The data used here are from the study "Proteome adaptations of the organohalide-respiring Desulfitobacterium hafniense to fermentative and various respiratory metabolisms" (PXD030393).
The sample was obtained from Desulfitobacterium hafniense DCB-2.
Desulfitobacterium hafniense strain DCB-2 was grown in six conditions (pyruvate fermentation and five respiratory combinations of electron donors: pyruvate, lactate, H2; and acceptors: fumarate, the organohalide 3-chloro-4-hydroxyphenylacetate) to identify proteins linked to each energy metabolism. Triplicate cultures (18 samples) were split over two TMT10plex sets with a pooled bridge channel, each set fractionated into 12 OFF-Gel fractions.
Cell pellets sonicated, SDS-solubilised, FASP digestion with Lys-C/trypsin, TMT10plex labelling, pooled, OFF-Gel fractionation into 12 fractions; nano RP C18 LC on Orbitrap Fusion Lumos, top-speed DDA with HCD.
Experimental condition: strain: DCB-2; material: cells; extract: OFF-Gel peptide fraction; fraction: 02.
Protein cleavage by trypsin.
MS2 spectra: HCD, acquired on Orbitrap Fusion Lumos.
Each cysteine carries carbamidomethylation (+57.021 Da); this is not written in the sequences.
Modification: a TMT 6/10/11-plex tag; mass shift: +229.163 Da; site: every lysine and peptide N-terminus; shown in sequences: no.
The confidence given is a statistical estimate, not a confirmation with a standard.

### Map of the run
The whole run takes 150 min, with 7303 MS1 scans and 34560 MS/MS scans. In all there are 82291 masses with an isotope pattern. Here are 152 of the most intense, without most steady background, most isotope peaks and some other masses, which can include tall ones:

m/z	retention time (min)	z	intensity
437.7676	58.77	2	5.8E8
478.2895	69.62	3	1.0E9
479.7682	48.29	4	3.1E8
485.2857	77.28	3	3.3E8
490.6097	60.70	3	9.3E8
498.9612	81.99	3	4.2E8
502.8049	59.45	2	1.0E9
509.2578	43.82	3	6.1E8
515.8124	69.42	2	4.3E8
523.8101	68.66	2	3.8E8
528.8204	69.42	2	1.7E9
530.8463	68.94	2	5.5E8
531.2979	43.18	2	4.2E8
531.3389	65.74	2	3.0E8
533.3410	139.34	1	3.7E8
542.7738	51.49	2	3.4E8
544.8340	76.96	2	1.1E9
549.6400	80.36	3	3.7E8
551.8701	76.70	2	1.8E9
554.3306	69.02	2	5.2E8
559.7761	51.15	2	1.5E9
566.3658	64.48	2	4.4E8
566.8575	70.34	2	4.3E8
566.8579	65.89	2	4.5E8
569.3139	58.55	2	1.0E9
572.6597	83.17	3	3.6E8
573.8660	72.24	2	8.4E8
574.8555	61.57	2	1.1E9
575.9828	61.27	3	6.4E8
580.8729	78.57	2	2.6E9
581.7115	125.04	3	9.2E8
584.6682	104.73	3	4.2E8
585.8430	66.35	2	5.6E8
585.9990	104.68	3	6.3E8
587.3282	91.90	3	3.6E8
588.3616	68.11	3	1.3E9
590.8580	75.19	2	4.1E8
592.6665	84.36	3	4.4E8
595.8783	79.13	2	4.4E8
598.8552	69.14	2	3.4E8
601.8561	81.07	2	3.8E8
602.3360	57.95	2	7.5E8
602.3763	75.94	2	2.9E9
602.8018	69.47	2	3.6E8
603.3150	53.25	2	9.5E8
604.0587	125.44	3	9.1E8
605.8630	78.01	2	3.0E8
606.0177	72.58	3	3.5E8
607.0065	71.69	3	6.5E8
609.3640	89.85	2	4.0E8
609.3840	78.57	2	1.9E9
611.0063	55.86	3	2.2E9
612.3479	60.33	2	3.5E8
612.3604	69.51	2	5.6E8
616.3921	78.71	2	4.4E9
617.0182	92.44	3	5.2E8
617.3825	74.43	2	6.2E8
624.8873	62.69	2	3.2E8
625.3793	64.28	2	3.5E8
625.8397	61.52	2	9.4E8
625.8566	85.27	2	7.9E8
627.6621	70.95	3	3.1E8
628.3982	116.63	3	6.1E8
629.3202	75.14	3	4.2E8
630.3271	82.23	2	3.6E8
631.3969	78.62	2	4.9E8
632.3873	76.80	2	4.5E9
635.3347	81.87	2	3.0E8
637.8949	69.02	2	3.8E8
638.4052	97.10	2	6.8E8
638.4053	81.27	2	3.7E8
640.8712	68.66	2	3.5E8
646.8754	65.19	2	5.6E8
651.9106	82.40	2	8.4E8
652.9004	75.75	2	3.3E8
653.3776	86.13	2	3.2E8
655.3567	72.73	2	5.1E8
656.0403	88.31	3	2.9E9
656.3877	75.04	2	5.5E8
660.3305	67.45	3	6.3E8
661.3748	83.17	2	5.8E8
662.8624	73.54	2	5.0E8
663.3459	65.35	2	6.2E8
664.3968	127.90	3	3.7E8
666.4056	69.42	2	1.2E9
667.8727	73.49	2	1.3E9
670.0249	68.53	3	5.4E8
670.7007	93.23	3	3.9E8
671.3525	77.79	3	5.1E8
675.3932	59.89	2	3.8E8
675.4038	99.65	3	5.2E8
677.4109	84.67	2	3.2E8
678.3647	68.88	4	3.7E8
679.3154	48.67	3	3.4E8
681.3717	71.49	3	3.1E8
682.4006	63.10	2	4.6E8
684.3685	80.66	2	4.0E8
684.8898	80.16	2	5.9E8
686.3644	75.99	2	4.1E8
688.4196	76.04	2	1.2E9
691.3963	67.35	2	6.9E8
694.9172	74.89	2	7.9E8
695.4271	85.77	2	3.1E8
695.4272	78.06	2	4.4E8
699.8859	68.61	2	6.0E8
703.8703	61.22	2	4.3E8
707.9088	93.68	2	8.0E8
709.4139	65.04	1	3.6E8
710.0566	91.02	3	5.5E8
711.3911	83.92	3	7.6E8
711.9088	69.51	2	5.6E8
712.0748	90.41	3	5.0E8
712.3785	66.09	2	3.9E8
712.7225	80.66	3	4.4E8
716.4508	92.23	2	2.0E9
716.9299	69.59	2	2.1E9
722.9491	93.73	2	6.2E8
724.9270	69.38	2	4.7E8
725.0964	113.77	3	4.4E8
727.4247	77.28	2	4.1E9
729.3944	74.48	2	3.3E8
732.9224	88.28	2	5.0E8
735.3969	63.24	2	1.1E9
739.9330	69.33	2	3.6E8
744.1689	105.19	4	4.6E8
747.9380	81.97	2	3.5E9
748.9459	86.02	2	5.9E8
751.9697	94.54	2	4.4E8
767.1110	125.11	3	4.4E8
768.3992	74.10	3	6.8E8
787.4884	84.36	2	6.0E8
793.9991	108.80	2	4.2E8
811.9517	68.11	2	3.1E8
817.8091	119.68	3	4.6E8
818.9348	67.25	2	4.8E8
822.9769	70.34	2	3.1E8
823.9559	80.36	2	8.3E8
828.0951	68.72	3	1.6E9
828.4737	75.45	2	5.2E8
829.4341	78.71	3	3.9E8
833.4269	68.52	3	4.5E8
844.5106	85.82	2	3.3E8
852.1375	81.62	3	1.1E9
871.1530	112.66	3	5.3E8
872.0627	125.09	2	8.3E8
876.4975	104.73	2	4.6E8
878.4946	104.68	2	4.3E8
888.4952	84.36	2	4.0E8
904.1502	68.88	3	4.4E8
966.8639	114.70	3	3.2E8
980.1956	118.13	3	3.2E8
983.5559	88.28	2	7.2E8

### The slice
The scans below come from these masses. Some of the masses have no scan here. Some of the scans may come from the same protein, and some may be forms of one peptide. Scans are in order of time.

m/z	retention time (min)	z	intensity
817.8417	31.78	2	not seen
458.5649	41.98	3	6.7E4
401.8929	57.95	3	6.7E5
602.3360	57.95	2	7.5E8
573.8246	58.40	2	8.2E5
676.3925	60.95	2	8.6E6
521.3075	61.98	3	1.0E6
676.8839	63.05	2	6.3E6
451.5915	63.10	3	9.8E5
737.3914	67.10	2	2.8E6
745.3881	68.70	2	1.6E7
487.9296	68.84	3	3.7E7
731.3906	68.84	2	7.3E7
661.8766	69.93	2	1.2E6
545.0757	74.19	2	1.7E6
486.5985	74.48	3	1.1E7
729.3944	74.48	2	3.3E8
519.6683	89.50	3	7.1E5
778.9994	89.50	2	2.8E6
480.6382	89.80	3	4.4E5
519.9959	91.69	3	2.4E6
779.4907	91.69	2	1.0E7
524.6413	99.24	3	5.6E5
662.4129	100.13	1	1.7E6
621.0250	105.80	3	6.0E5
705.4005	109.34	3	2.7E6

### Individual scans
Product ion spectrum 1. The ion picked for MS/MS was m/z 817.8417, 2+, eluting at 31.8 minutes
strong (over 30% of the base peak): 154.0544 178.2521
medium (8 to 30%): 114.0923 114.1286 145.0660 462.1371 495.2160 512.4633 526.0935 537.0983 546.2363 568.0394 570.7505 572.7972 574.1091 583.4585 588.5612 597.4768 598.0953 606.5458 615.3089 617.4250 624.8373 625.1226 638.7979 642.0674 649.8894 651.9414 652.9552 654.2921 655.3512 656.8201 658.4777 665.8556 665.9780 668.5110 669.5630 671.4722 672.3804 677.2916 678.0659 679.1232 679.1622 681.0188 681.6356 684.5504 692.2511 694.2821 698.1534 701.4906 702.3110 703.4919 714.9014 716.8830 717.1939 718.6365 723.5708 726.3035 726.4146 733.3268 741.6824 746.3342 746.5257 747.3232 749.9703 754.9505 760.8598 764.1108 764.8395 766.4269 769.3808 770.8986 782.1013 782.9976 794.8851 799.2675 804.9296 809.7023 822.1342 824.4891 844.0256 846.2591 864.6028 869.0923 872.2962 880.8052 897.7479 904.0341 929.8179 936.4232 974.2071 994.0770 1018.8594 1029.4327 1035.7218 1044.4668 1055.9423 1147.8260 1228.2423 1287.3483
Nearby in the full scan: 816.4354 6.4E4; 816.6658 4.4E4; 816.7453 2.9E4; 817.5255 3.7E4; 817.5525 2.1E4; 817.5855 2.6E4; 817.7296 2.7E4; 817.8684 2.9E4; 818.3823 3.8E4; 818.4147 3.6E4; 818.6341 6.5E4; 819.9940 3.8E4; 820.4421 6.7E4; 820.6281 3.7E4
Suggested sequence: no peptide assigned

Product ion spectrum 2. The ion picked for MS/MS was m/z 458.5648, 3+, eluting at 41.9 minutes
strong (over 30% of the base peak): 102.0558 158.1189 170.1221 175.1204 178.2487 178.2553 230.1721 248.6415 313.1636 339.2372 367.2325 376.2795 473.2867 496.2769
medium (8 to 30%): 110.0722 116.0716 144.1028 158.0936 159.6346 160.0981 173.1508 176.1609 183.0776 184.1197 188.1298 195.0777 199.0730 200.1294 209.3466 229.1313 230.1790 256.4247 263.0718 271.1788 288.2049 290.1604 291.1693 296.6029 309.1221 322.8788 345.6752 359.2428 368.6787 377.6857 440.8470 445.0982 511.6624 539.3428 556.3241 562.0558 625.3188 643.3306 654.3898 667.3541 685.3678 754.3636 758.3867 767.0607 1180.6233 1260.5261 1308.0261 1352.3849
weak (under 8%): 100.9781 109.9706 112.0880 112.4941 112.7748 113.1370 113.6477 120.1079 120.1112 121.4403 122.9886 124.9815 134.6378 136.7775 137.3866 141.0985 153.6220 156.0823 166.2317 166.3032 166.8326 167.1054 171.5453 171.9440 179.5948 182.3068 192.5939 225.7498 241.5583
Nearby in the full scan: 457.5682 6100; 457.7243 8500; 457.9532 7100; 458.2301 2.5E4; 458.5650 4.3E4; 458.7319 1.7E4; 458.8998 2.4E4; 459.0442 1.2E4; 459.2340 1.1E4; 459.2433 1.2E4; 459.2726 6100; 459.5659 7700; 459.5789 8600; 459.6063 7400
Suggested sequence: HEEEM(ox)NALR
Posterior probability: 99%
Runners-up: none
Source protein: Keratin, type I cytoskeletal 14 (KRT14, P02533, Homo sapiens) (or a close relative), a common contaminant
Identified fragments: intact tag at 230.1721, b1 at 367.2325, y1 at 175.1204, imm E at 102.0558, b2 at 496.2769, y4 at 473.2867, b3++ at 313.1636, a1 at 339.2372, b2++ at 248.6415, y5-CH4SO at 556.3241, y1-NH3 at 158.0936, y3 at 359.2428, imm H at 110.0722, b1++ at 184.1197, b4 at 754.3636, b3 at 625.3188, y6-CH4SO at 685.3678, y2-NH3 at 271.1788, b4++ at 377.6857, y2 at 288.2049, b4-H2O++ at 368.6787, imm R-NH3 at 112.0880

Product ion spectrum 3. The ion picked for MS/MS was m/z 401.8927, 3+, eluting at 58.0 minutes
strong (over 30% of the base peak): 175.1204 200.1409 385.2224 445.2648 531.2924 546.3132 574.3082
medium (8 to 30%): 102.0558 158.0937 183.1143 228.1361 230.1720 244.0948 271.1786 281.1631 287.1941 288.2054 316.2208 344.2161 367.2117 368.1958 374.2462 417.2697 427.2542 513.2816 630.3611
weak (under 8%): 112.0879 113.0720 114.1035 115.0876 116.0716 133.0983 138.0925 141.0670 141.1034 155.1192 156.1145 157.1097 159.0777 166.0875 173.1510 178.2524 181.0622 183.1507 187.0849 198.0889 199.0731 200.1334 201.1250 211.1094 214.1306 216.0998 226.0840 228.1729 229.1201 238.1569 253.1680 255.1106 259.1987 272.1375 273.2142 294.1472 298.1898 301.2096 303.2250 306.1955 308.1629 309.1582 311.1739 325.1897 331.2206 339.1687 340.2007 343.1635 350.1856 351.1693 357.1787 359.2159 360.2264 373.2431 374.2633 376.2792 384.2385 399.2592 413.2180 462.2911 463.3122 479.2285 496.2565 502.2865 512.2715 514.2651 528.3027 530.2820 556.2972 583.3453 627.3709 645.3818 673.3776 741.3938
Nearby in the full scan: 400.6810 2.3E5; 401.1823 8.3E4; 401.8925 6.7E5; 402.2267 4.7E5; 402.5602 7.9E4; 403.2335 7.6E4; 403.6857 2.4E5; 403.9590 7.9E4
Suggested sequence: GGTEVENLR
Posterior probability: 99%
Runners-up: none
Source protein: Small ribosomal subunit protein uS3 (rpsC, B8G1X2)
Identified fragments: y1 at 175.1204, internal NL-CO at 200.1409, b4 at 574.3082, y3-NH3 at 385.2224, y4 at 531.2924, b3 at 445.2648, a4 at 546.3132, a3 at 417.2697, b3-H2O at 427.2542, b2 at 344.2161, y2-NH3 at 271.1786, y1-NH3 at 158.0937, internal NL at 228.1361, intact tag at 230.1720, imm E at 102.0558, y5 at 630.3611, y2 at 288.2054, y4-H2O at 513.2816, b1 at 287.1941, a2 at 316.2208, internal EN at 244.0948, internal EN-H2O at 226.0840, internal EV-CO at 201.1250, imm R-NH3 at 112.0879, b4-H2O at 556.2972, internal EV at 229.1201, a5 at 645.3818, y1-H2O at 157.1097, a1 at 259.1987, internal EV-H2O at 211.1094, b5 at 673.3776, y4-NH3 at 514.2651, internal GT-H2O at 141.0670, internal GT at 159.0777, internal VEN at 343.1635, y6-H2O at 741.3938, y3-H2O at 384.2385, internal EN-CO at 216.0998, internal ENL-H2O at 339.1687, internal ENL at 357.1787

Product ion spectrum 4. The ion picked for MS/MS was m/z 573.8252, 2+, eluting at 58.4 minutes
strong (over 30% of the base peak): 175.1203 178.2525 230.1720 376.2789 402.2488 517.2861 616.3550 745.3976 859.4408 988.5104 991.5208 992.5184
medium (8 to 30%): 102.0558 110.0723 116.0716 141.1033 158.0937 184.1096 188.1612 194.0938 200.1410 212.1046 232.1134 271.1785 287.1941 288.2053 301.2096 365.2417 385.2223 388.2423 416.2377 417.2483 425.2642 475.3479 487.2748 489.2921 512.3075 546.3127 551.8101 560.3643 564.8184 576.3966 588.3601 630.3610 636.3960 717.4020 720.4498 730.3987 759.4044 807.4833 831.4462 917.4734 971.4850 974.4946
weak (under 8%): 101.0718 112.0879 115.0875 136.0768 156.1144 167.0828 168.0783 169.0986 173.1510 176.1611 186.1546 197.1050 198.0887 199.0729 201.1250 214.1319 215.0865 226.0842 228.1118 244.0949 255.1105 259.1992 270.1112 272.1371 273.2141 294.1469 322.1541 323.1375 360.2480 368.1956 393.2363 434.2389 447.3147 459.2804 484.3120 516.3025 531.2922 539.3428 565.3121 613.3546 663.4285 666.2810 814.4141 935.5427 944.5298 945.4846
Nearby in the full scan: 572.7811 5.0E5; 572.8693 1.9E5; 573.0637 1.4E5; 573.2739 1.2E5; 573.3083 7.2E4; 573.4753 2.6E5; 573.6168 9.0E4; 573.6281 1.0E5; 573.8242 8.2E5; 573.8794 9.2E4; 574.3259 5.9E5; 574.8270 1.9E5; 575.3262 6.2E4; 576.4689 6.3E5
Compared with scan 3, this peptide measures about 57.02 Da lighter. Recurring here: that scan's b1, y1, y2, y4 and y5. Moved by the same mass: scan 3's b3 to 388.2423 (b2 here), b4 to 517.2861 (b3 here), b5 to 616.3550 (b4 here).
Suggested sequence: GTEVENLR
Posterior probability: 99%
Runners-up: none
Source protein: Small ribosomal subunit protein uS3 (rpsC, B8G1X2)
Identified fragments: intact tag at 230.1720, y1 at 175.1203, b3 at 517.2861, b6 at 859.4408, b5 at 745.3976, b4 at 616.3550, y3 at 402.2488, y1-NH3 at 158.0937, y5 at 630.3610, a4 at 588.3601, b2 at 388.2423, parent-H2O++ at 564.8184, a6 at 831.4462, a3 at 489.2921, imm E at 102.0558, a5 at 717.4020, y2 at 288.2053, y3-NH3 at 385.2223, b1 at 287.1941, y2-NH3 at 271.1785, y6 at 759.4044, y4 at 531.2922, parent-NH3++ at 565.3121, a2 at 360.2480, imm R-NH3 at 112.0879, a1 at 259.1992

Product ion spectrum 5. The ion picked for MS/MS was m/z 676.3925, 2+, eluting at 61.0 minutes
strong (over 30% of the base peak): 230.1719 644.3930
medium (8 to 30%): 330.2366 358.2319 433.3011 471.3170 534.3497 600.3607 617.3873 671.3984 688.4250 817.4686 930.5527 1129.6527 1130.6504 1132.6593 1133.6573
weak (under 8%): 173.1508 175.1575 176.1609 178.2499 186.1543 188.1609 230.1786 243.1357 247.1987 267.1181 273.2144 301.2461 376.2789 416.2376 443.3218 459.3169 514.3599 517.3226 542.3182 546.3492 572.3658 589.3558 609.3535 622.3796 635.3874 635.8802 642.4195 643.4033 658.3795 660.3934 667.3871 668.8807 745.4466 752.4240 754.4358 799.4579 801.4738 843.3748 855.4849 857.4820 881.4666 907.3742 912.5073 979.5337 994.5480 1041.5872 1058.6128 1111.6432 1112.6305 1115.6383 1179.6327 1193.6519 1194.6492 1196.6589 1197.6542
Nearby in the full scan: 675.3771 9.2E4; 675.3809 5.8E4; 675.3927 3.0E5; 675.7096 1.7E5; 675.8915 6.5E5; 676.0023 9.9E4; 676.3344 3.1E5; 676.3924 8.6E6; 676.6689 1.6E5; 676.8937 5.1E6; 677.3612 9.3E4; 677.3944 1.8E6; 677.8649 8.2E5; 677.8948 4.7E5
Suggested sequence: QLEAM(ox)TGK
Posterior probability: 99%
Runners-up: none
Source protein: Small ribosomal subunit protein uS3 (rpsC, B8G1X2)
Identified fragments: parent-CH4SO++ at 644.3930, intact tag at 230.1719, b1 at 358.2319, y2 at 433.3011, b3 at 600.3607, y7-CH4SO at 930.5527, y5-CH4SO at 688.4250, y6-CH4SO at 817.4686, b4 at 671.3984, b2 at 471.3170, y3 at 534.3497, y4-CH4SO at 617.3873, a1 at 330.2366, a3 at 572.3658, y1 at 376.2789, b5-CH4SO at 754.4358, a4 at 643.4033, a2 at 443.3218, b6-CH4SO at 855.4849, y3-NH3 at 517.3226, y5 at 752.4240, b7-CH4SO at 912.5073, y7 at 994.5480, y6 at 881.4666, parent-H2O++ at 667.3871

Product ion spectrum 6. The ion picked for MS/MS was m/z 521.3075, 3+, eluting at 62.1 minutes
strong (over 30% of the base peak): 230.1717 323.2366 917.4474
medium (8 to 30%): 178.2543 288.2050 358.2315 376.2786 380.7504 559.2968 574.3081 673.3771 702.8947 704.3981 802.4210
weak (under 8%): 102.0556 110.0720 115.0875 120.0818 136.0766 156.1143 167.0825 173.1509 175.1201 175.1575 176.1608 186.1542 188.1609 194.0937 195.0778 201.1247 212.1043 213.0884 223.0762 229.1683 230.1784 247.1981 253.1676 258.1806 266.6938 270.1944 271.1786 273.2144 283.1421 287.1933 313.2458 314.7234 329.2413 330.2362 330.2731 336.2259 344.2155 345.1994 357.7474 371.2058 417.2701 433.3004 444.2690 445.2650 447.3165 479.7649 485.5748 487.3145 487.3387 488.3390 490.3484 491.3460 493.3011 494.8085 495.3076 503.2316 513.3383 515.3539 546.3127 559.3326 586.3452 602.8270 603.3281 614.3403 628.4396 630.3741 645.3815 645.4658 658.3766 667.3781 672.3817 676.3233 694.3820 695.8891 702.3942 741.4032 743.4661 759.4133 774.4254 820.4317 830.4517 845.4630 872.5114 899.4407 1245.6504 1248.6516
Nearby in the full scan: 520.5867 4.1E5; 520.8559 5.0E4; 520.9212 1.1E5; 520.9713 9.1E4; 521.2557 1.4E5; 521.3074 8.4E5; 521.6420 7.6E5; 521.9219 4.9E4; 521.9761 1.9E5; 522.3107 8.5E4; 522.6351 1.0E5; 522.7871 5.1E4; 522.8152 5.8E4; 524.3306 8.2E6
Compared with scan 3, this peptide measures about 358.24 Da heavier. Recurring here: that scan's b1, b2, b3, b4 and b5.
Suggested sequence: GGTEVEN(deam)LRK
Posterior probability: 99%
Runners-up: none
Source protein: Small ribosomal subunit protein uS3 (rpsC, B8G1X2)
Identified fragments: y3++ at 323.2366, b7 at 917.4474, intact tag at 230.1717, y1 at 376.2786, b4 at 574.3081, y4++ at 380.7504, b5 at 673.3771, b6 at 802.4210, a4 at 546.3127, b3 at 445.2650, y3 at 645.4658, y2-NH3 at 515.3539, imm E at 102.0556, y3-NH3 at 628.4396, internal LR at 270.1944, a5 at 645.3815, y3-NH3++ at 314.7234, a6 at 774.4254, y2++ at 266.6938, y4-NH3 at 743.4661, y5-NH3 at 872.5114, y7++ at 559.3326, b7-H2O at 899.4407, b2 at 344.2155, a3 at 417.2701, b1 at 287.1933, y6++ at 494.8085, y2-NH3++ at 258.1806

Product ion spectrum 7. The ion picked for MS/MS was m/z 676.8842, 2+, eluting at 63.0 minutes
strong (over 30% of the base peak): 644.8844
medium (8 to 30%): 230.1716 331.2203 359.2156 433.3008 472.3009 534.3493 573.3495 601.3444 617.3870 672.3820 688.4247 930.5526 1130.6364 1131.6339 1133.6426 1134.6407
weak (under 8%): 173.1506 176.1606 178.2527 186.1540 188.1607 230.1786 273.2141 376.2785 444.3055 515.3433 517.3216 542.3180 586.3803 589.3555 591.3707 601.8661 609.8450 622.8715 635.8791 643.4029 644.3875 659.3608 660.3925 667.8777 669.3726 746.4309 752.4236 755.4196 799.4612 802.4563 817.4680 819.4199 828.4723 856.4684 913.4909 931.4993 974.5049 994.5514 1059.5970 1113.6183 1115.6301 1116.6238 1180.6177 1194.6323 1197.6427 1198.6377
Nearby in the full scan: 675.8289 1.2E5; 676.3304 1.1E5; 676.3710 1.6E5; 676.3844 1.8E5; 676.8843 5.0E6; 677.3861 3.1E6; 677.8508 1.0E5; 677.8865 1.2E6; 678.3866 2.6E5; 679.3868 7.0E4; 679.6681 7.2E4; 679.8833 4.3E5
Compared with scan 5, the neutral mass is about 0.98 Da heavier. Shared peaks include scan 5's y1, y2, y3, y5 and y7. Moved by the same mass: scan 5's b1 to 359.2156, b2 to 472.3009, b3 to 601.3444, b4 to 672.3820.
Suggested sequence: Q(deam)LEAM(ox)TGK
Posterior probability: 99%
Runners-up: none
Source protein: Small ribosomal subunit protein uS3 (rpsC, B8G1X2)
Identified fragments: parent-CH4SO++ at 644.8844, intact tag at 230.1716, y2 at 433.3008, b1 at 359.2156, b3 at 601.3444, y5-CH4SO at 688.4247, b4 at 672.3820, y4-CH4SO at 617.3870, y7-CH4SO at 930.5526, a1 at 331.2203, y3 at 534.3493, b2 at 472.3009, a3 at 573.3495, y6-CH4SO at 817.4680, b5-CH4SO at 755.4196, a2 at 444.3055, y1 at 376.2785, a4 at 644.3875, b6-CH4SO at 856.4684, y3-NH3 at 517.3216, y5 at 752.4236, b7-CH4SO at 913.4909, parent-H2O++ at 667.8777, y7 at 994.5514, b5 at 819.4199

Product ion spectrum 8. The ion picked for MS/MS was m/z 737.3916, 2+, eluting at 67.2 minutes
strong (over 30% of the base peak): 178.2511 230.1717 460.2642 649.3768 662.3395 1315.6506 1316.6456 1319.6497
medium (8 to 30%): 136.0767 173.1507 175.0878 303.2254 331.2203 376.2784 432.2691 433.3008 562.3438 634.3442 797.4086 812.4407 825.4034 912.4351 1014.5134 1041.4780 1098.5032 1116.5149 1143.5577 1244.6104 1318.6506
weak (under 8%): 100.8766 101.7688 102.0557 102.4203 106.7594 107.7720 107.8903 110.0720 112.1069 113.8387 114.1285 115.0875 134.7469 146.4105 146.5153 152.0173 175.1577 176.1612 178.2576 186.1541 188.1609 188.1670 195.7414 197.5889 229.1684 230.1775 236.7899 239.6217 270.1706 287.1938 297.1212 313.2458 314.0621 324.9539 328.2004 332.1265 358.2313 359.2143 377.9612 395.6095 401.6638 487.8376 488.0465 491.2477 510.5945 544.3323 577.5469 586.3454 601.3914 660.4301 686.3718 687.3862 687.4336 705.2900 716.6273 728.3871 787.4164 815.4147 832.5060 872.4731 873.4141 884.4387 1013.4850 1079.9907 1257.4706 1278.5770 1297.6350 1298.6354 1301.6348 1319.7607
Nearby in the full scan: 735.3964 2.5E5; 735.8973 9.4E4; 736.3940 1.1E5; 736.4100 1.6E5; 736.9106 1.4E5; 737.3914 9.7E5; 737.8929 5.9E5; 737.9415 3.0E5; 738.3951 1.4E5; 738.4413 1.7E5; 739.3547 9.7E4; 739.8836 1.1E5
Suggested sequence: TEW(ox)YSEGK
Posterior probability: 90%
Runners-up: none
Source protein: Small ribosomal subunit protein uS3 (rpsC, B8G1X2)
Identified fragments: intact tag at 230.1717, b2 at 460.2642, b3 at 662.3395, y4 at 649.3768, y2 at 433.3008, y1 at 376.2784, y5 at 812.4407, b4 at 825.4034, a2 at 432.2691, imm Y at 136.0767, b1 at 331.2203, b6 at 1041.4780, y6 at 1014.5134, y7 at 1143.5577, a1 at 303.2254, b5 at 912.4351, y3 at 562.3438, a4 at 797.4086, a3 at 634.3442, b7 at 1098.5032, a5 at 884.4387, a6 at 1013.4850, parent-H2O++ at 728.3871, y3-H2O at 544.3323, imm E at 102.0557

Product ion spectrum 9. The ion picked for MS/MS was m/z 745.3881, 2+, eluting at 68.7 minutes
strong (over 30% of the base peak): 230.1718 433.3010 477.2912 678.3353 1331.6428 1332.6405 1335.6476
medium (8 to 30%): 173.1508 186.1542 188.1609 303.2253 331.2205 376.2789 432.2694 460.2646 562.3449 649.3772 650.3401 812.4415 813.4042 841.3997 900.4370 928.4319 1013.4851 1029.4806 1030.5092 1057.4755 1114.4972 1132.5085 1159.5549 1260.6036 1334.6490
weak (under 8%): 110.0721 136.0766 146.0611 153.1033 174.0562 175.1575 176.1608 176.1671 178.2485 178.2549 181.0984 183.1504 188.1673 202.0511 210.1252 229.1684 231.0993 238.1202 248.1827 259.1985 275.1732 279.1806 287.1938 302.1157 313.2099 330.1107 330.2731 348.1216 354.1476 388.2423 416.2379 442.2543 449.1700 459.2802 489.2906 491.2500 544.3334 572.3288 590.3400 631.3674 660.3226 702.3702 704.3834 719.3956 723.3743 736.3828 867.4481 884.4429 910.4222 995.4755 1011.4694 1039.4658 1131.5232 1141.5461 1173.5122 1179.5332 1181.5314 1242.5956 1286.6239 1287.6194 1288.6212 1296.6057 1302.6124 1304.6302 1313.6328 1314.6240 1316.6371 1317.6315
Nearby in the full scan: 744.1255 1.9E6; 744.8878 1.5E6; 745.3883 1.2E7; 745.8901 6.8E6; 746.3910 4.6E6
Relative to scan 8, the neutral mass is about 15.99 Da heavier. Recurring here: that scan's b1, b2, y1, y2, y3, y4 and y5. Shifted by that mass: that scan's b3 to 678.3353, b4 to 841.3997, b5 to 928.4319, b6 to 1057.4755, b7 to 1114.4972.
Suggested sequence: TEW(diox)YSEGK
Posterior probability: 90%
Runners-up: none
Source protein: Small ribosomal subunit protein uS3 (rpsC, B8G1X2)
Identified fragments: intact tag at 230.1718, y2 at 433.3010, b3 at 678.3353, a4 at 813.4042, y6-NH3 at 1013.4851, y4 at 649.3772, b1 at 331.2205, b2 at 460.2646, a3 at 650.3401, b6 at 1057.4755, b4 at 841.3997, b5 at 928.4319, y5 at 812.4415, y3 at 562.3449, y1 at 376.2789, a1 at 303.2253, a6 at 1029.4806, a2 at 432.2694, y7 at 1159.5549, y6 at 1030.5092, a5 at 900.4370, b7 at 1114.4972, parent-H2O++ at 736.3828, b5-H2O at 910.4222, b6-H2O at 1039.4658, y7-H2O at 1141.5461, internal EW(diox) at 348.1216, y3-H2O at 544.3334, imm Y at 136.0766, internal EW(diox)-H2O at 330.1107, y4-H2O at 631.3674, b2-H2O at 442.2543, b3-H2O at 660.3226

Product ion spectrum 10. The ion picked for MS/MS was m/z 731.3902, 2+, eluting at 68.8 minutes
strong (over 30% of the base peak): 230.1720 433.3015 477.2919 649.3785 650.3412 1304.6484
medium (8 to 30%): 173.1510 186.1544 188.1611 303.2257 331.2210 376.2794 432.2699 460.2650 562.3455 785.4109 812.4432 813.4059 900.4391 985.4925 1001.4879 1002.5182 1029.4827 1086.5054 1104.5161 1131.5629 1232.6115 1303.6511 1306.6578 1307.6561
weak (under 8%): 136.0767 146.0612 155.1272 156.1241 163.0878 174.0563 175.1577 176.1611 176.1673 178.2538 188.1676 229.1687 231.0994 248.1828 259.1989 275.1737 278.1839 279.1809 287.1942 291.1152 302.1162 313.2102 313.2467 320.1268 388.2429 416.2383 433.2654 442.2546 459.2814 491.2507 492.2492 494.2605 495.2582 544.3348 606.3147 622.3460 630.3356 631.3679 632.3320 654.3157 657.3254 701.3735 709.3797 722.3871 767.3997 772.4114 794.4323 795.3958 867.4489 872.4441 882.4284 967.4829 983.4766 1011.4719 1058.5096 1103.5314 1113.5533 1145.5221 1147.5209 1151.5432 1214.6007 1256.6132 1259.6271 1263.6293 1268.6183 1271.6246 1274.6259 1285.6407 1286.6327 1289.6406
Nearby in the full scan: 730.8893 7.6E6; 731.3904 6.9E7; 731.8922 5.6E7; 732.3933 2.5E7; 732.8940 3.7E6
Against scan 8, this peptide measures about 12.00 Da lighter. Recurring here: scan 8's b1, b2, y1, y2, y3, y4 and y5. Shifted by that mass: that scan's b3 to 650.3412, b4 to 813.4059, b5 to 900.4391, b6 to 1029.4827, b7 to 1086.5054.
Suggested sequence: TEW(kyn)YSEGK
Posterior probability: 90%
Runners-up: none
Source protein: Small ribosomal subunit protein uS3 (rpsC, B8G1X2)
Identified fragments: intact tag at 230.1720, b3 at 650.3412, y2 at 433.3015, y4 at 649.3785, y5 at 812.4432, b2 at 460.2650, b1 at 331.2210, a4 at 785.4109, b4 at 813.4059, b6 at 1029.4827, a1 at 303.2257, y6-NH3 at 985.4925, b5 at 900.4391, y3 at 562.3455, a2 at 432.2699, y6 at 1002.5182, y1 at 376.2794, y7 at 1131.5629, a6 at 1001.4879, b7 at 1086.5054, parent-H2O++ at 722.3871, a5 at 872.4441, b6-H2O at 1011.4719, b5-H2O at 882.4284, internal EW(kyn)-H2O at 302.1162, y3-H2O at 544.3348, y7-H2O at 1113.5533, b2-H2O at 442.2546, imm Y at 136.0767, internal EW(kyn) at 320.1268, y4-H2O at 631.3679, y5-H2O at 794.4323, b3-H2O at 632.3320, a7 at 1058.5096, a3 at 622.3460, b4-H2O at 795.3958

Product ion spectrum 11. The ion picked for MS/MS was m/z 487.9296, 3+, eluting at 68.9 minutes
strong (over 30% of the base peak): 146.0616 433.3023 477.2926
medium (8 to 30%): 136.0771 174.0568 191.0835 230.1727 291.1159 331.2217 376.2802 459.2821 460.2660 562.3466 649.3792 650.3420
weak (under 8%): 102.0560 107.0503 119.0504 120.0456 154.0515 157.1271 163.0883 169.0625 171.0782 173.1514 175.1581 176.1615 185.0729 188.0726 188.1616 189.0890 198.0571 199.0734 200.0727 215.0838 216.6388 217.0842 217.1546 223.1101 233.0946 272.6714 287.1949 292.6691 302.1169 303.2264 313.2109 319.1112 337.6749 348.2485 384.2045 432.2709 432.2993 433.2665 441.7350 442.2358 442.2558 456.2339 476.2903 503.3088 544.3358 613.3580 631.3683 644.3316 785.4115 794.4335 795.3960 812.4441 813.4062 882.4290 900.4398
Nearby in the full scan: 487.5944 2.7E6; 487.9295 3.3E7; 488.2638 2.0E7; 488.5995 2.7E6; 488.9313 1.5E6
Same neutral mass as scan 10, in a different charge state and at about the same time. Recurring here: scan 10's b3, b4, b5, y1, y2, y3, y4 and y5.
Suggested sequence: TEW(kyn)YSEGK
Posterior probability: 90%
Runners-up: none
Source protein: Small ribosomal subunit protein uS3 (rpsC, B8G1X2)
Identified fragments: y2 at 433.3023, b2 at 460.2660, y4 at 649.3792, b3 at 650.3420, y3 at 562.3466, imm Y at 136.0771, intact tag at 230.1727, y1 at 376.2802, b1 at 331.2217, y3-H2O at 544.3358, a2 at 432.2709, internal SE-CO at 189.0890, a4 at 785.4115, y5 at 812.4441, imm E at 102.0560, a1 at 303.2264, b4 at 813.4062, internal SE at 217.0842, y4-H2O at 631.3683, b5-H2O at 882.4290, y2++ at 217.1546, internal SE-H2O at 199.0734, y3-H2O++ at 272.6714, y5-H2O at 794.4335, b4-H2O at 795.3960, b2-H2O at 442.2558, b5 at 900.4398

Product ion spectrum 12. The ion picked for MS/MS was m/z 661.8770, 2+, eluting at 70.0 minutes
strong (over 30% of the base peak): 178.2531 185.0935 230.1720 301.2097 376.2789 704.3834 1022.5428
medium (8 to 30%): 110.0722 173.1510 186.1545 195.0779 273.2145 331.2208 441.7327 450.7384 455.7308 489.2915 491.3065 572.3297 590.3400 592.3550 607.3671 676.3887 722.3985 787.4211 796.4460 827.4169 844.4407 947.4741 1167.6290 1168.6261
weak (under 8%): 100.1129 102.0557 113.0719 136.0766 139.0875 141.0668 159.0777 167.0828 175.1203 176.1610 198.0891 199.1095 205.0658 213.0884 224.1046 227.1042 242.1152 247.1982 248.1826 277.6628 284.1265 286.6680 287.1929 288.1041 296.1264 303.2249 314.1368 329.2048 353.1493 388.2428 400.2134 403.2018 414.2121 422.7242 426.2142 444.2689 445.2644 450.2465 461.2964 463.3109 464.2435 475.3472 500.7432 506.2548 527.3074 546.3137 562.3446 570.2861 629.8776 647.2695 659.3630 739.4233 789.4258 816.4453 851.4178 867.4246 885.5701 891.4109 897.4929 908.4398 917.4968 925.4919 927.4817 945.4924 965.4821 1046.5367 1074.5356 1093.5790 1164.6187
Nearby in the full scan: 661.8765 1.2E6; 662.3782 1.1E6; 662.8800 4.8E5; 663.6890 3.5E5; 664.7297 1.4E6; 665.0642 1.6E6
Suggested sequence: APEGFTDK
Posterior probability: 99%
Runners-up: none
Source protein: Cytochrome C family protein (Dhaf_3639, B8FQW9)
Identified fragments: intact tag at 230.1720, y1 at 376.2789, b1 at 301.2097, y7 at 1022.5428, a1 at 273.2145, y5 at 796.4460, y2 at 491.3065, y3 at 592.3550, b7 at 947.4741, y4-NH3 at 722.3985, y6 at 925.4919, b3 at 527.3074, internal PEG at 284.1265, imm E at 102.0557, internal PEGFTD at 647.2695, y4 at 739.4233

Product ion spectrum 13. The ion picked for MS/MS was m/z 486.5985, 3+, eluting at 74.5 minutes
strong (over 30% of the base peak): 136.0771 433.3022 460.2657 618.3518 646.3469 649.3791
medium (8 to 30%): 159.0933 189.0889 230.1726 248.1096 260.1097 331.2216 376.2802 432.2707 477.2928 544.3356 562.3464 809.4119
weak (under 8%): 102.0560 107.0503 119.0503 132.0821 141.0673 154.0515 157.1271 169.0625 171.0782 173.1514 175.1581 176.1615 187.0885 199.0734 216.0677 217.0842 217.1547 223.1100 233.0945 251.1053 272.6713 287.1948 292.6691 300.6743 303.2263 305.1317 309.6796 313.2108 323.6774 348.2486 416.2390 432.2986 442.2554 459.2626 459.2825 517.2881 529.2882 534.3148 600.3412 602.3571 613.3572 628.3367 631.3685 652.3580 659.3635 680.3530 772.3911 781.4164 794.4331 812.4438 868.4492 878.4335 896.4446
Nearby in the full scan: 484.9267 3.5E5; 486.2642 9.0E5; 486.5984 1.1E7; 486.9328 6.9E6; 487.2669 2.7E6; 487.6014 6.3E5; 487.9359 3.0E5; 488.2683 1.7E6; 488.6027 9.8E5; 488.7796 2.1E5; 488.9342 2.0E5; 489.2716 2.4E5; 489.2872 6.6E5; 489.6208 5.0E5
Compared with scan 10, the neutral mass is about 3.99 Da lighter. Recurring here: scan 10's b1, b2, y1, y2, y3, y4 and y5. Moved by the same mass: that scan's b3 to 646.3469, b4 to 809.4119, b5 to 896.4446.
Suggested sequence: TEWYSEGK
Posterior probability: 99%
Runners-up: none
Source protein: Small ribosomal subunit protein uS3 (rpsC, B8G1X2)
Identified fragments: b2 at 460.2657, y2 at 433.3022, imm Y at 136.0771, b3 at 646.3469, y4 at 649.3791, a3 at 618.3518, y3 at 562.3464, intact tag at 230.1726, imm W at 159.0933, a2 at 432.2707, y1 at 376.2802, b1 at 331.2216, internal SE-CO at 189.0889, b4 at 809.4119, y3-H2O at 544.3356, a4 at 781.4164, b5-H2O at 878.4335, internal SE at 217.0842, imm E at 102.0560, y4-H2O at 631.3685, a1 at 303.2263, b2-H2O at 442.2554, y2++ at 217.1547, internal SE-H2O at 199.0734, y3-H2O++ at 272.6713, b5 at 896.4446, internal YS-H2O at 233.0945, internal YS-CO at 223.1100, y5 at 812.4438, b3-H2O at 628.3367, internal YS at 251.1053, y5-H2O at 794.4331, a5 at 868.4492

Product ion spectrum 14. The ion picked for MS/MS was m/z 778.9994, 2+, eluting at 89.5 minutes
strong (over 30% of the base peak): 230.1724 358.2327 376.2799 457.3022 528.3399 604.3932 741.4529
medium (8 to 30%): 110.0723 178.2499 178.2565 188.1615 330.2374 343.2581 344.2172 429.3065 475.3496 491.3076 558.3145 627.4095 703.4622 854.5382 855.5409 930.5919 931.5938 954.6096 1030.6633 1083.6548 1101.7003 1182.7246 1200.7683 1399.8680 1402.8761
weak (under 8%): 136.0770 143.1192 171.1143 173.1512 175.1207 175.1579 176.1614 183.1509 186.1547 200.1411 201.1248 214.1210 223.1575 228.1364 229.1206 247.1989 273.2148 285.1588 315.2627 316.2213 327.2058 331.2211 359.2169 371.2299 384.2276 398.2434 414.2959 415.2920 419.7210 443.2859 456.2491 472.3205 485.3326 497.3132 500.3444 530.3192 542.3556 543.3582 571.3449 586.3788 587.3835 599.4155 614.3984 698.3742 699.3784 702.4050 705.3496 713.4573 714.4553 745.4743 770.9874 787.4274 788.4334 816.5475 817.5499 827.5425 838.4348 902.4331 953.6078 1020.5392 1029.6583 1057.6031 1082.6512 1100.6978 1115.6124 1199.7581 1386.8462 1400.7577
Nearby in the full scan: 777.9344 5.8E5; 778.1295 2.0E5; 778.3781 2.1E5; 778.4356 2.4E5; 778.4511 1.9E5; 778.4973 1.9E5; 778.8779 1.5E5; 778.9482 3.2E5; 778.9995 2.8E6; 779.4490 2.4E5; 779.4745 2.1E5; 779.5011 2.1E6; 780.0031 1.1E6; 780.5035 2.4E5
Suggested sequence: QVAVNIVEVK
Posterior probability: 99%
Runners-up: none
Source protein: Small ribosomal subunit protein uS3 (rpsC, B8G1X2)
Identified fragments: intact tag at 230.1724, y1 at 376.2799, b1 at 358.2327, b5 at 741.4529, b3 at 528.3399, b2 at 457.3022, y3 at 604.3932, y2 at 475.3496, a1 at 330.2374, b4 at 627.4095, y4 at 703.4622, b6 at 854.5382, y6 at 930.5919, a2 at 429.3065, b8 at 1082.6512, b7 at 953.6078, internal VNI at 327.2058, y8 at 1100.6978, y5 at 816.5475, internal AVN at 285.1588, internal AVNI at 398.2434, internal VN at 214.1210, a3 at 500.3444, y7 at 1029.6583, internal NI-CO at 200.1411, a4 at 599.4155, internal VE at 229.1206, internal VAVN at 384.2276, internal NI at 228.1364, internal VE-CO at 201.1248, internal VA-CO at 143.1192, internal VA at 171.1143, a5 at 713.4573, y9 at 1199.7581, y3-H2O at 586.3788, internal NIVE at 456.2491

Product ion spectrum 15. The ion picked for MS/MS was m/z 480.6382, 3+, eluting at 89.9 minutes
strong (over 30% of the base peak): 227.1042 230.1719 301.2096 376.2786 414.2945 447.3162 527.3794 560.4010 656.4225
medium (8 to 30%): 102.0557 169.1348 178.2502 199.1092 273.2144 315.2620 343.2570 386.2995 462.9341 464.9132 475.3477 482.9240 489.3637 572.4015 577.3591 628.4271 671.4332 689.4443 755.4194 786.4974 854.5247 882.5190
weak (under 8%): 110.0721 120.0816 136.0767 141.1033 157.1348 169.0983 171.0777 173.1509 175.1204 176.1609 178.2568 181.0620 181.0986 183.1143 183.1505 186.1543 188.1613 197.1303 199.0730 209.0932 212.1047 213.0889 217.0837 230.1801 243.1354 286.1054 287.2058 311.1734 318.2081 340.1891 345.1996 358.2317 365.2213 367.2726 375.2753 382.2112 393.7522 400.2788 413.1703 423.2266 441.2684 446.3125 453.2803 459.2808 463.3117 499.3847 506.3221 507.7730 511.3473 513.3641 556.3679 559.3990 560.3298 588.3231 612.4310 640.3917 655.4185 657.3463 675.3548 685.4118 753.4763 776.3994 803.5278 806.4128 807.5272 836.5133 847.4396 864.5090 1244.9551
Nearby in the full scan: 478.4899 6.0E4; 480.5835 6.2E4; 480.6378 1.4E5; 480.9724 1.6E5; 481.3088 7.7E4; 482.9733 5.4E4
Suggested sequence: IPAEDLPVK
Posterior probability: 85%
Runners-up: none
Source protein: DNA binding domain protein, excisionase family (Dhaf_2009, B8FRD1)
Identified fragments: y1 at 376.2786, intact tag at 230.1719, b1 at 343.2570, imm E at 102.0557, y3 at 572.4015, y2 at 475.3477, b5 at 755.4194, a1 at 315.2620, b4 at 640.3917, b3 at 511.3473

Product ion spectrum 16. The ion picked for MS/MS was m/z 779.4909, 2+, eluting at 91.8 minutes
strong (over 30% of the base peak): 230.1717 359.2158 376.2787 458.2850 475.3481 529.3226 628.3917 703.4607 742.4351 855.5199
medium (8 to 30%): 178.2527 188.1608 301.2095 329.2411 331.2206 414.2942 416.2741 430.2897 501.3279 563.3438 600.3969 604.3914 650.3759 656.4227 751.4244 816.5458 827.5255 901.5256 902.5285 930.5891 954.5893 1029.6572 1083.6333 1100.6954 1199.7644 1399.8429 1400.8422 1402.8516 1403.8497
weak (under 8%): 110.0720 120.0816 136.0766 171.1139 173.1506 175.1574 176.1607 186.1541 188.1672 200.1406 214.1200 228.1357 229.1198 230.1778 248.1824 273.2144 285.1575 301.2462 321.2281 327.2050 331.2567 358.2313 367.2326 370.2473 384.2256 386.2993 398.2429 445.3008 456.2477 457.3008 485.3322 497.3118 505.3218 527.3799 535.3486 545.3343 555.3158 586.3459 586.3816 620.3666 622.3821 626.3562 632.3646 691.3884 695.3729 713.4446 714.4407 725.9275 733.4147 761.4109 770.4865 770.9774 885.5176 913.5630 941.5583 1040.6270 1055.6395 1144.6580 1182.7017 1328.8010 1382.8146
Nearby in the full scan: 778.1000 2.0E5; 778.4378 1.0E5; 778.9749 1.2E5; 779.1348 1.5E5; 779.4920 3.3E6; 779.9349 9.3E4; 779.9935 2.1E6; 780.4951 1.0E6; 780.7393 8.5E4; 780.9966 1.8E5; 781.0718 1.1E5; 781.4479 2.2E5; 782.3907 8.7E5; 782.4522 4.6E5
Against scan 14, this peptide measures about 0.98 Da heavier. The peaks in common include that scan's y2, y3, y4, y5, y6, y7, y8 and y9. Shifted by that mass: scan 14's b1 to 359.2158, b2 to 458.2850, b3 to 529.3226, b4 to 628.3917, b5 to 742.4351.
Suggested sequence: Q(deam)VAVNIVEVK
Posterior probability: 99%
Runners-up: none
Source protein: Small ribosomal subunit protein uS3 (rpsC, B8G1X2)
Identified fragments: intact tag at 230.1717, b5 at 742.4351, b3 at 529.3226, b1 at 359.2158, y1 at 376.2787, b2 at 458.2850, b4 at 628.3917, b6 at 855.5199, y2 at 475.3481, y4 at 703.4607, y3 at 604.3914, b8 at 1083.6333, a1 at 331.2206, y6 at 930.5891, b7 at 954.5893, a2 at 430.2897, y8 at 1100.6954, y7 at 1029.6572, y9 at 1199.7644, a3 at 501.3279, y5 at 816.5458, a4 at 600.3969, a6 at 827.5255, b9 at 1182.7017, a5 at 714.4407, internal AVN at 285.1575, y3-H2O at 586.3816, internal VNI at 327.2050, parent-NH3++ at 770.9774, internal NI-CO at 200.1406, internal NI at 228.1357, internal AVNI at 398.2429, internal VN at 214.1200, internal VA at 171.1139, internal NIVE at 456.2477, internal VE at 229.1198, internal VAVN at 384.2256, parent-H2O++ at 770.4865, a8 at 1055.6395, y6-NH3 at 913.5630

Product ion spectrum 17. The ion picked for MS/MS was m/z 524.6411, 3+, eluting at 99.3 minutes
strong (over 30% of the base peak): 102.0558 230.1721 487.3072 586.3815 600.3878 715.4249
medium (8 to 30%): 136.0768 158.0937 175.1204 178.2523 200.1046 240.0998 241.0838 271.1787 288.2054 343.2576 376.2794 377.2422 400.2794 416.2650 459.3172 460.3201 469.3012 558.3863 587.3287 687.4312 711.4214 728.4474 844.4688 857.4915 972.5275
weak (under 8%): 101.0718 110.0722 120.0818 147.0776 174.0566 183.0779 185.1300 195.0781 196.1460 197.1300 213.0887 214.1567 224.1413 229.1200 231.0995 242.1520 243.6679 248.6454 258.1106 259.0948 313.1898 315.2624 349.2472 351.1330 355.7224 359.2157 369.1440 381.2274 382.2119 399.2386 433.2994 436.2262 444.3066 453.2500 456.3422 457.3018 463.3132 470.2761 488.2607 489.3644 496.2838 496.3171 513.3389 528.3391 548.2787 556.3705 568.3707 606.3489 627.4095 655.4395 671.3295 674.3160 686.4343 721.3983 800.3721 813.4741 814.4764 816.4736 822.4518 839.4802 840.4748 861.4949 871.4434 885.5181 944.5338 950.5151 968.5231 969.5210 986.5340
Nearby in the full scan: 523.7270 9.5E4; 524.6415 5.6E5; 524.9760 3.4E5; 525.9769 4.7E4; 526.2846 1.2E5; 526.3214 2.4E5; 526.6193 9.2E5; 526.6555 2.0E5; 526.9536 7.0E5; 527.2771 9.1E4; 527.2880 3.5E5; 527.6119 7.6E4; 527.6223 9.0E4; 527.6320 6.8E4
Suggested sequence: IGSVEEQLAQLR
Posterior probability: 99%
Runners-up: none
Source protein: Keratin, type I cytoskeletal 14 (KRT14, P02533, Homo sapiens) (or a close relative), a common contaminant
Identified fragments: b3 at 487.3072, b5 at 715.4249, b4 at 586.3815, y5 at 600.3878, intact tag at 230.1721, imm E at 102.0558, a4 at 558.3863, y1 at 175.1204, b6 at 844.4688, y6 at 728.4474, y3 at 416.2650, b7 at 972.5275, y7 at 857.4915, a3 at 459.3172, y6-NH3 at 711.4214, internal EE-H2O at 241.0838, b1 at 343.2576, internal EQ-H2O at 240.0998, y2 at 288.2054, a5 at 687.4312, b3-H2O at 469.3012, b2 at 400.2794, y2-NH3 at 271.1787, y1-NH3 at 158.0937, internal AQ at 200.1046, b4-H2O at 568.3707, imm Q at 101.0718, a6 at 816.4736, internal EQ at 258.1106, internal EE at 259.0948, internal QLA at 313.1898, y3-NH3 at 399.2386, a1 at 315.2624, y4-NH3 at 470.2761, internal VE at 229.1200, internal QL-CO at 214.1567, y7-H2O at 839.4802, a7 at 944.5338, y8 at 986.5340, y8-H2O at 968.5231, internal LA at 185.1300, internal QL at 242.1520, internal EE-CO at 231.0995

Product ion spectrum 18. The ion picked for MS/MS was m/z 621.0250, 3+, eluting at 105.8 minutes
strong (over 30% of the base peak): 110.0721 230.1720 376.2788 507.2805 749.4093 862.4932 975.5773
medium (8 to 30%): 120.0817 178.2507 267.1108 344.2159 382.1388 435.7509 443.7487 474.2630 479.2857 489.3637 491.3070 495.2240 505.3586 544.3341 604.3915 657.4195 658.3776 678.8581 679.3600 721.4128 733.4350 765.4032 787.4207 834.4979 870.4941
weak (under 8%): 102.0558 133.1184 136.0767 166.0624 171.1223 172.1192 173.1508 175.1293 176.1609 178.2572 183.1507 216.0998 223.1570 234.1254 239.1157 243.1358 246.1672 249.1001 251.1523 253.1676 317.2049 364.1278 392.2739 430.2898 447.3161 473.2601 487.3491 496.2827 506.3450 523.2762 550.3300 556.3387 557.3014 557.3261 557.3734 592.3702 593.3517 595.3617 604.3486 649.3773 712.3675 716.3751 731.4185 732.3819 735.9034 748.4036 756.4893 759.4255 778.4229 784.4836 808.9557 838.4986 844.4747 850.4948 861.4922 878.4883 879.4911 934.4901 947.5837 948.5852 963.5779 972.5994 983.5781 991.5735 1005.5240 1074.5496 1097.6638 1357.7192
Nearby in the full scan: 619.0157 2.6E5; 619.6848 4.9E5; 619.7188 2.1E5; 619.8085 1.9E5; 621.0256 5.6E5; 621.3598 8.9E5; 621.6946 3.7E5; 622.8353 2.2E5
Suggested sequence: none found

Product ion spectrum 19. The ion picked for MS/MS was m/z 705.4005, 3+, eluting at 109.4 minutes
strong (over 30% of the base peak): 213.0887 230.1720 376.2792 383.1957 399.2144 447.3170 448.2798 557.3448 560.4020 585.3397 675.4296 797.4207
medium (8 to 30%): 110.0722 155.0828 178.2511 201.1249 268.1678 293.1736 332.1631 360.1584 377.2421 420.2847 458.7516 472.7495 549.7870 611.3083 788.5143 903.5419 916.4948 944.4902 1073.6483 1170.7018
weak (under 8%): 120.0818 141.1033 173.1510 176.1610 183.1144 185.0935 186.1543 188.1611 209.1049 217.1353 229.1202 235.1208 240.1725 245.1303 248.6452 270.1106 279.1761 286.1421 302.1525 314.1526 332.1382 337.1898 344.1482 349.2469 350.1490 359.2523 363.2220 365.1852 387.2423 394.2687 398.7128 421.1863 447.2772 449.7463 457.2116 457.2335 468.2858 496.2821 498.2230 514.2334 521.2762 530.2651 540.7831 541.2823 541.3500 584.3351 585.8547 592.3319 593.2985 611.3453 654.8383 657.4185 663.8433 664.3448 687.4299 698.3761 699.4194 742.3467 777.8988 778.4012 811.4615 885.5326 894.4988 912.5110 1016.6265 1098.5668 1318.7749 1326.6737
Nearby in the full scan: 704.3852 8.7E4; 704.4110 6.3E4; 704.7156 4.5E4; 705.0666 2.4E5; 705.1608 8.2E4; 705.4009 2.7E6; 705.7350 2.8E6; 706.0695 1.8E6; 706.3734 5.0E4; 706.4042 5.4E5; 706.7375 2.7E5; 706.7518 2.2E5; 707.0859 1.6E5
Suggested sequence: FAHPDFPGLDLDLAK
Posterior probability: 99%
Runners-up: none
Source protein: DNA binding domain protein, excisionase family (Dhaf_2009, B8FRD1)
Identified fragments: b3 at 585.3397, b5++ at 399.2144, b2 at 448.2798, y2 at 447.3170, y3 at 560.4020, y4 at 675.4296, y1 at 376.2792, b5 at 797.4207, a3 at 557.3448, internal PGLD at 383.1957, intact tag at 230.1720, internal PD at 213.0887, y6 at 903.5419, b1 at 377.2421, y5 at 788.5143, internal PG at 155.0828, a6 at 916.4948, b6 at 944.4902, y9 at 1170.7018, imm H at 110.0722, b3++ at 293.1736, b6++ at 472.7495, y8 at 1073.6483, a2 at 420.2847, internal PDF at 360.1584, internal PGLDLD at 611.3083, b8++ at 549.7870, internal PGL at 268.1678, internal LD-CO at 201.1249, b10++ 13C at 664.3448, a1 at 349.2469, internal PGLDL at 496.2821, b10++ at 663.8433, internal PD-CO at 185.0935, y7 at 1016.6265, b7++ at 521.2762, internal LD at 229.1202, internal DLD at 344.1482, imm F at 120.0818, internal FPG at 302.1525, internal GLD at 286.1421, y9++ at 585.8547, b12++ 13C at 778.4012, internal PDFPG at 514.2334, internal PDFP at 457.2116, internal AH at 209.1049, internal HPD at 350.1490, b8-H2O++ at 540.7831, b8-H2O++ 13C at 541.2823, internal FP-CO at 217.1353, y4-H2O at 657.4185, internal LDLD at 457.2335, b12++ at 777.8988, b10 at 1326.6737, b8 at 1098.5668, internal AHPD at 421.1863, y6-H2O at 885.5326, internal FP at 245.1303, b10-H2O++ at 654.8383, internal HP at 235.1208, y1-NH3 at 359.2523

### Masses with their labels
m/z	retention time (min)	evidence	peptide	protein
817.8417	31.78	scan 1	unassigned	-
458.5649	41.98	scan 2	HEEEM(ox)NALR	KRT14 of Homo sapiens (or a close relative), a contaminant
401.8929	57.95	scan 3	GGTEVENLR	rpsC
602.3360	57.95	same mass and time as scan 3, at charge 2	GGTEVENLR	rpsC
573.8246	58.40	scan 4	GTEVENLR	rpsC
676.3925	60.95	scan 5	QLEAM(ox)TGK	rpsC
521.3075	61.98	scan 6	GGTEVEN(deam)LRK	rpsC
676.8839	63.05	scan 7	Q(deam)LEAM(ox)TGK	rpsC
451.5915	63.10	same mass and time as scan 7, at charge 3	Q(deam)LEAM(ox)TGK	rpsC
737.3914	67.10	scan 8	TEW(ox)YSEGK	rpsC
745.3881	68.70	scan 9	TEW(diox)YSEGK	rpsC
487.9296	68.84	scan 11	TEW(kyn)YSEGK	rpsC
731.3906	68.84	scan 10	TEW(kyn)YSEGK	rpsC
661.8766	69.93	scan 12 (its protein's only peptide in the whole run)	APEGFTDK	Cytochrome C family protein (B8FQW9) (rests on one peptide)
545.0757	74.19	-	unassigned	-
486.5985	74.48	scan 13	TEWYSEGK	rpsC
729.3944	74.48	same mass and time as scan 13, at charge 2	TEWYSEGK	rpsC
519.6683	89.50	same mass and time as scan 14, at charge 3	QVAVNIVEVK	rpsC
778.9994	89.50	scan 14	QVAVNIVEVK	rpsC
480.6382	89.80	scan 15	IPAEDLPVK	DNA binding domain protein, excisionase family (B8FRD1)
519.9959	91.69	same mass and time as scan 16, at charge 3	Q(deam)VAVNIVEVK	rpsC
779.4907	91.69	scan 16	Q(deam)VAVNIVEVK	rpsC
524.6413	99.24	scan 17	IGSVEEQLAQLR	KRT14 of Homo sapiens (or a close relative), a contaminant
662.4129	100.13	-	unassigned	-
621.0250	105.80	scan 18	unassigned	-
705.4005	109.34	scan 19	FAHPDFPGLDLDLAK	DNA binding domain protein, excisionase family (B8FRD1)

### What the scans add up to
- Scans 2 and 17: 2 peptides of Keratin, type I cytoskeletal 14 (KRT14, P02533, Homo sapiens), a common contaminant. These scans cover residues 253-261 and 377-388 of its 472 residues.
- Scans 3, 4, 5, 6, 7, 8, 9, 10, 11, 13, 14 and 16: 6 peptides of Small ribosomal subunit protein uS3 (rpsC, B8G1X2). These scans cover residues 79-106 and 164-171 of its 219 residues.
- Scans 15 and 19: 2 peptides of DNA binding domain protein, excisionase family (Dhaf_2009, B8FRD1). These scans cover residues 56-64 and 235-249 of its 257 residues.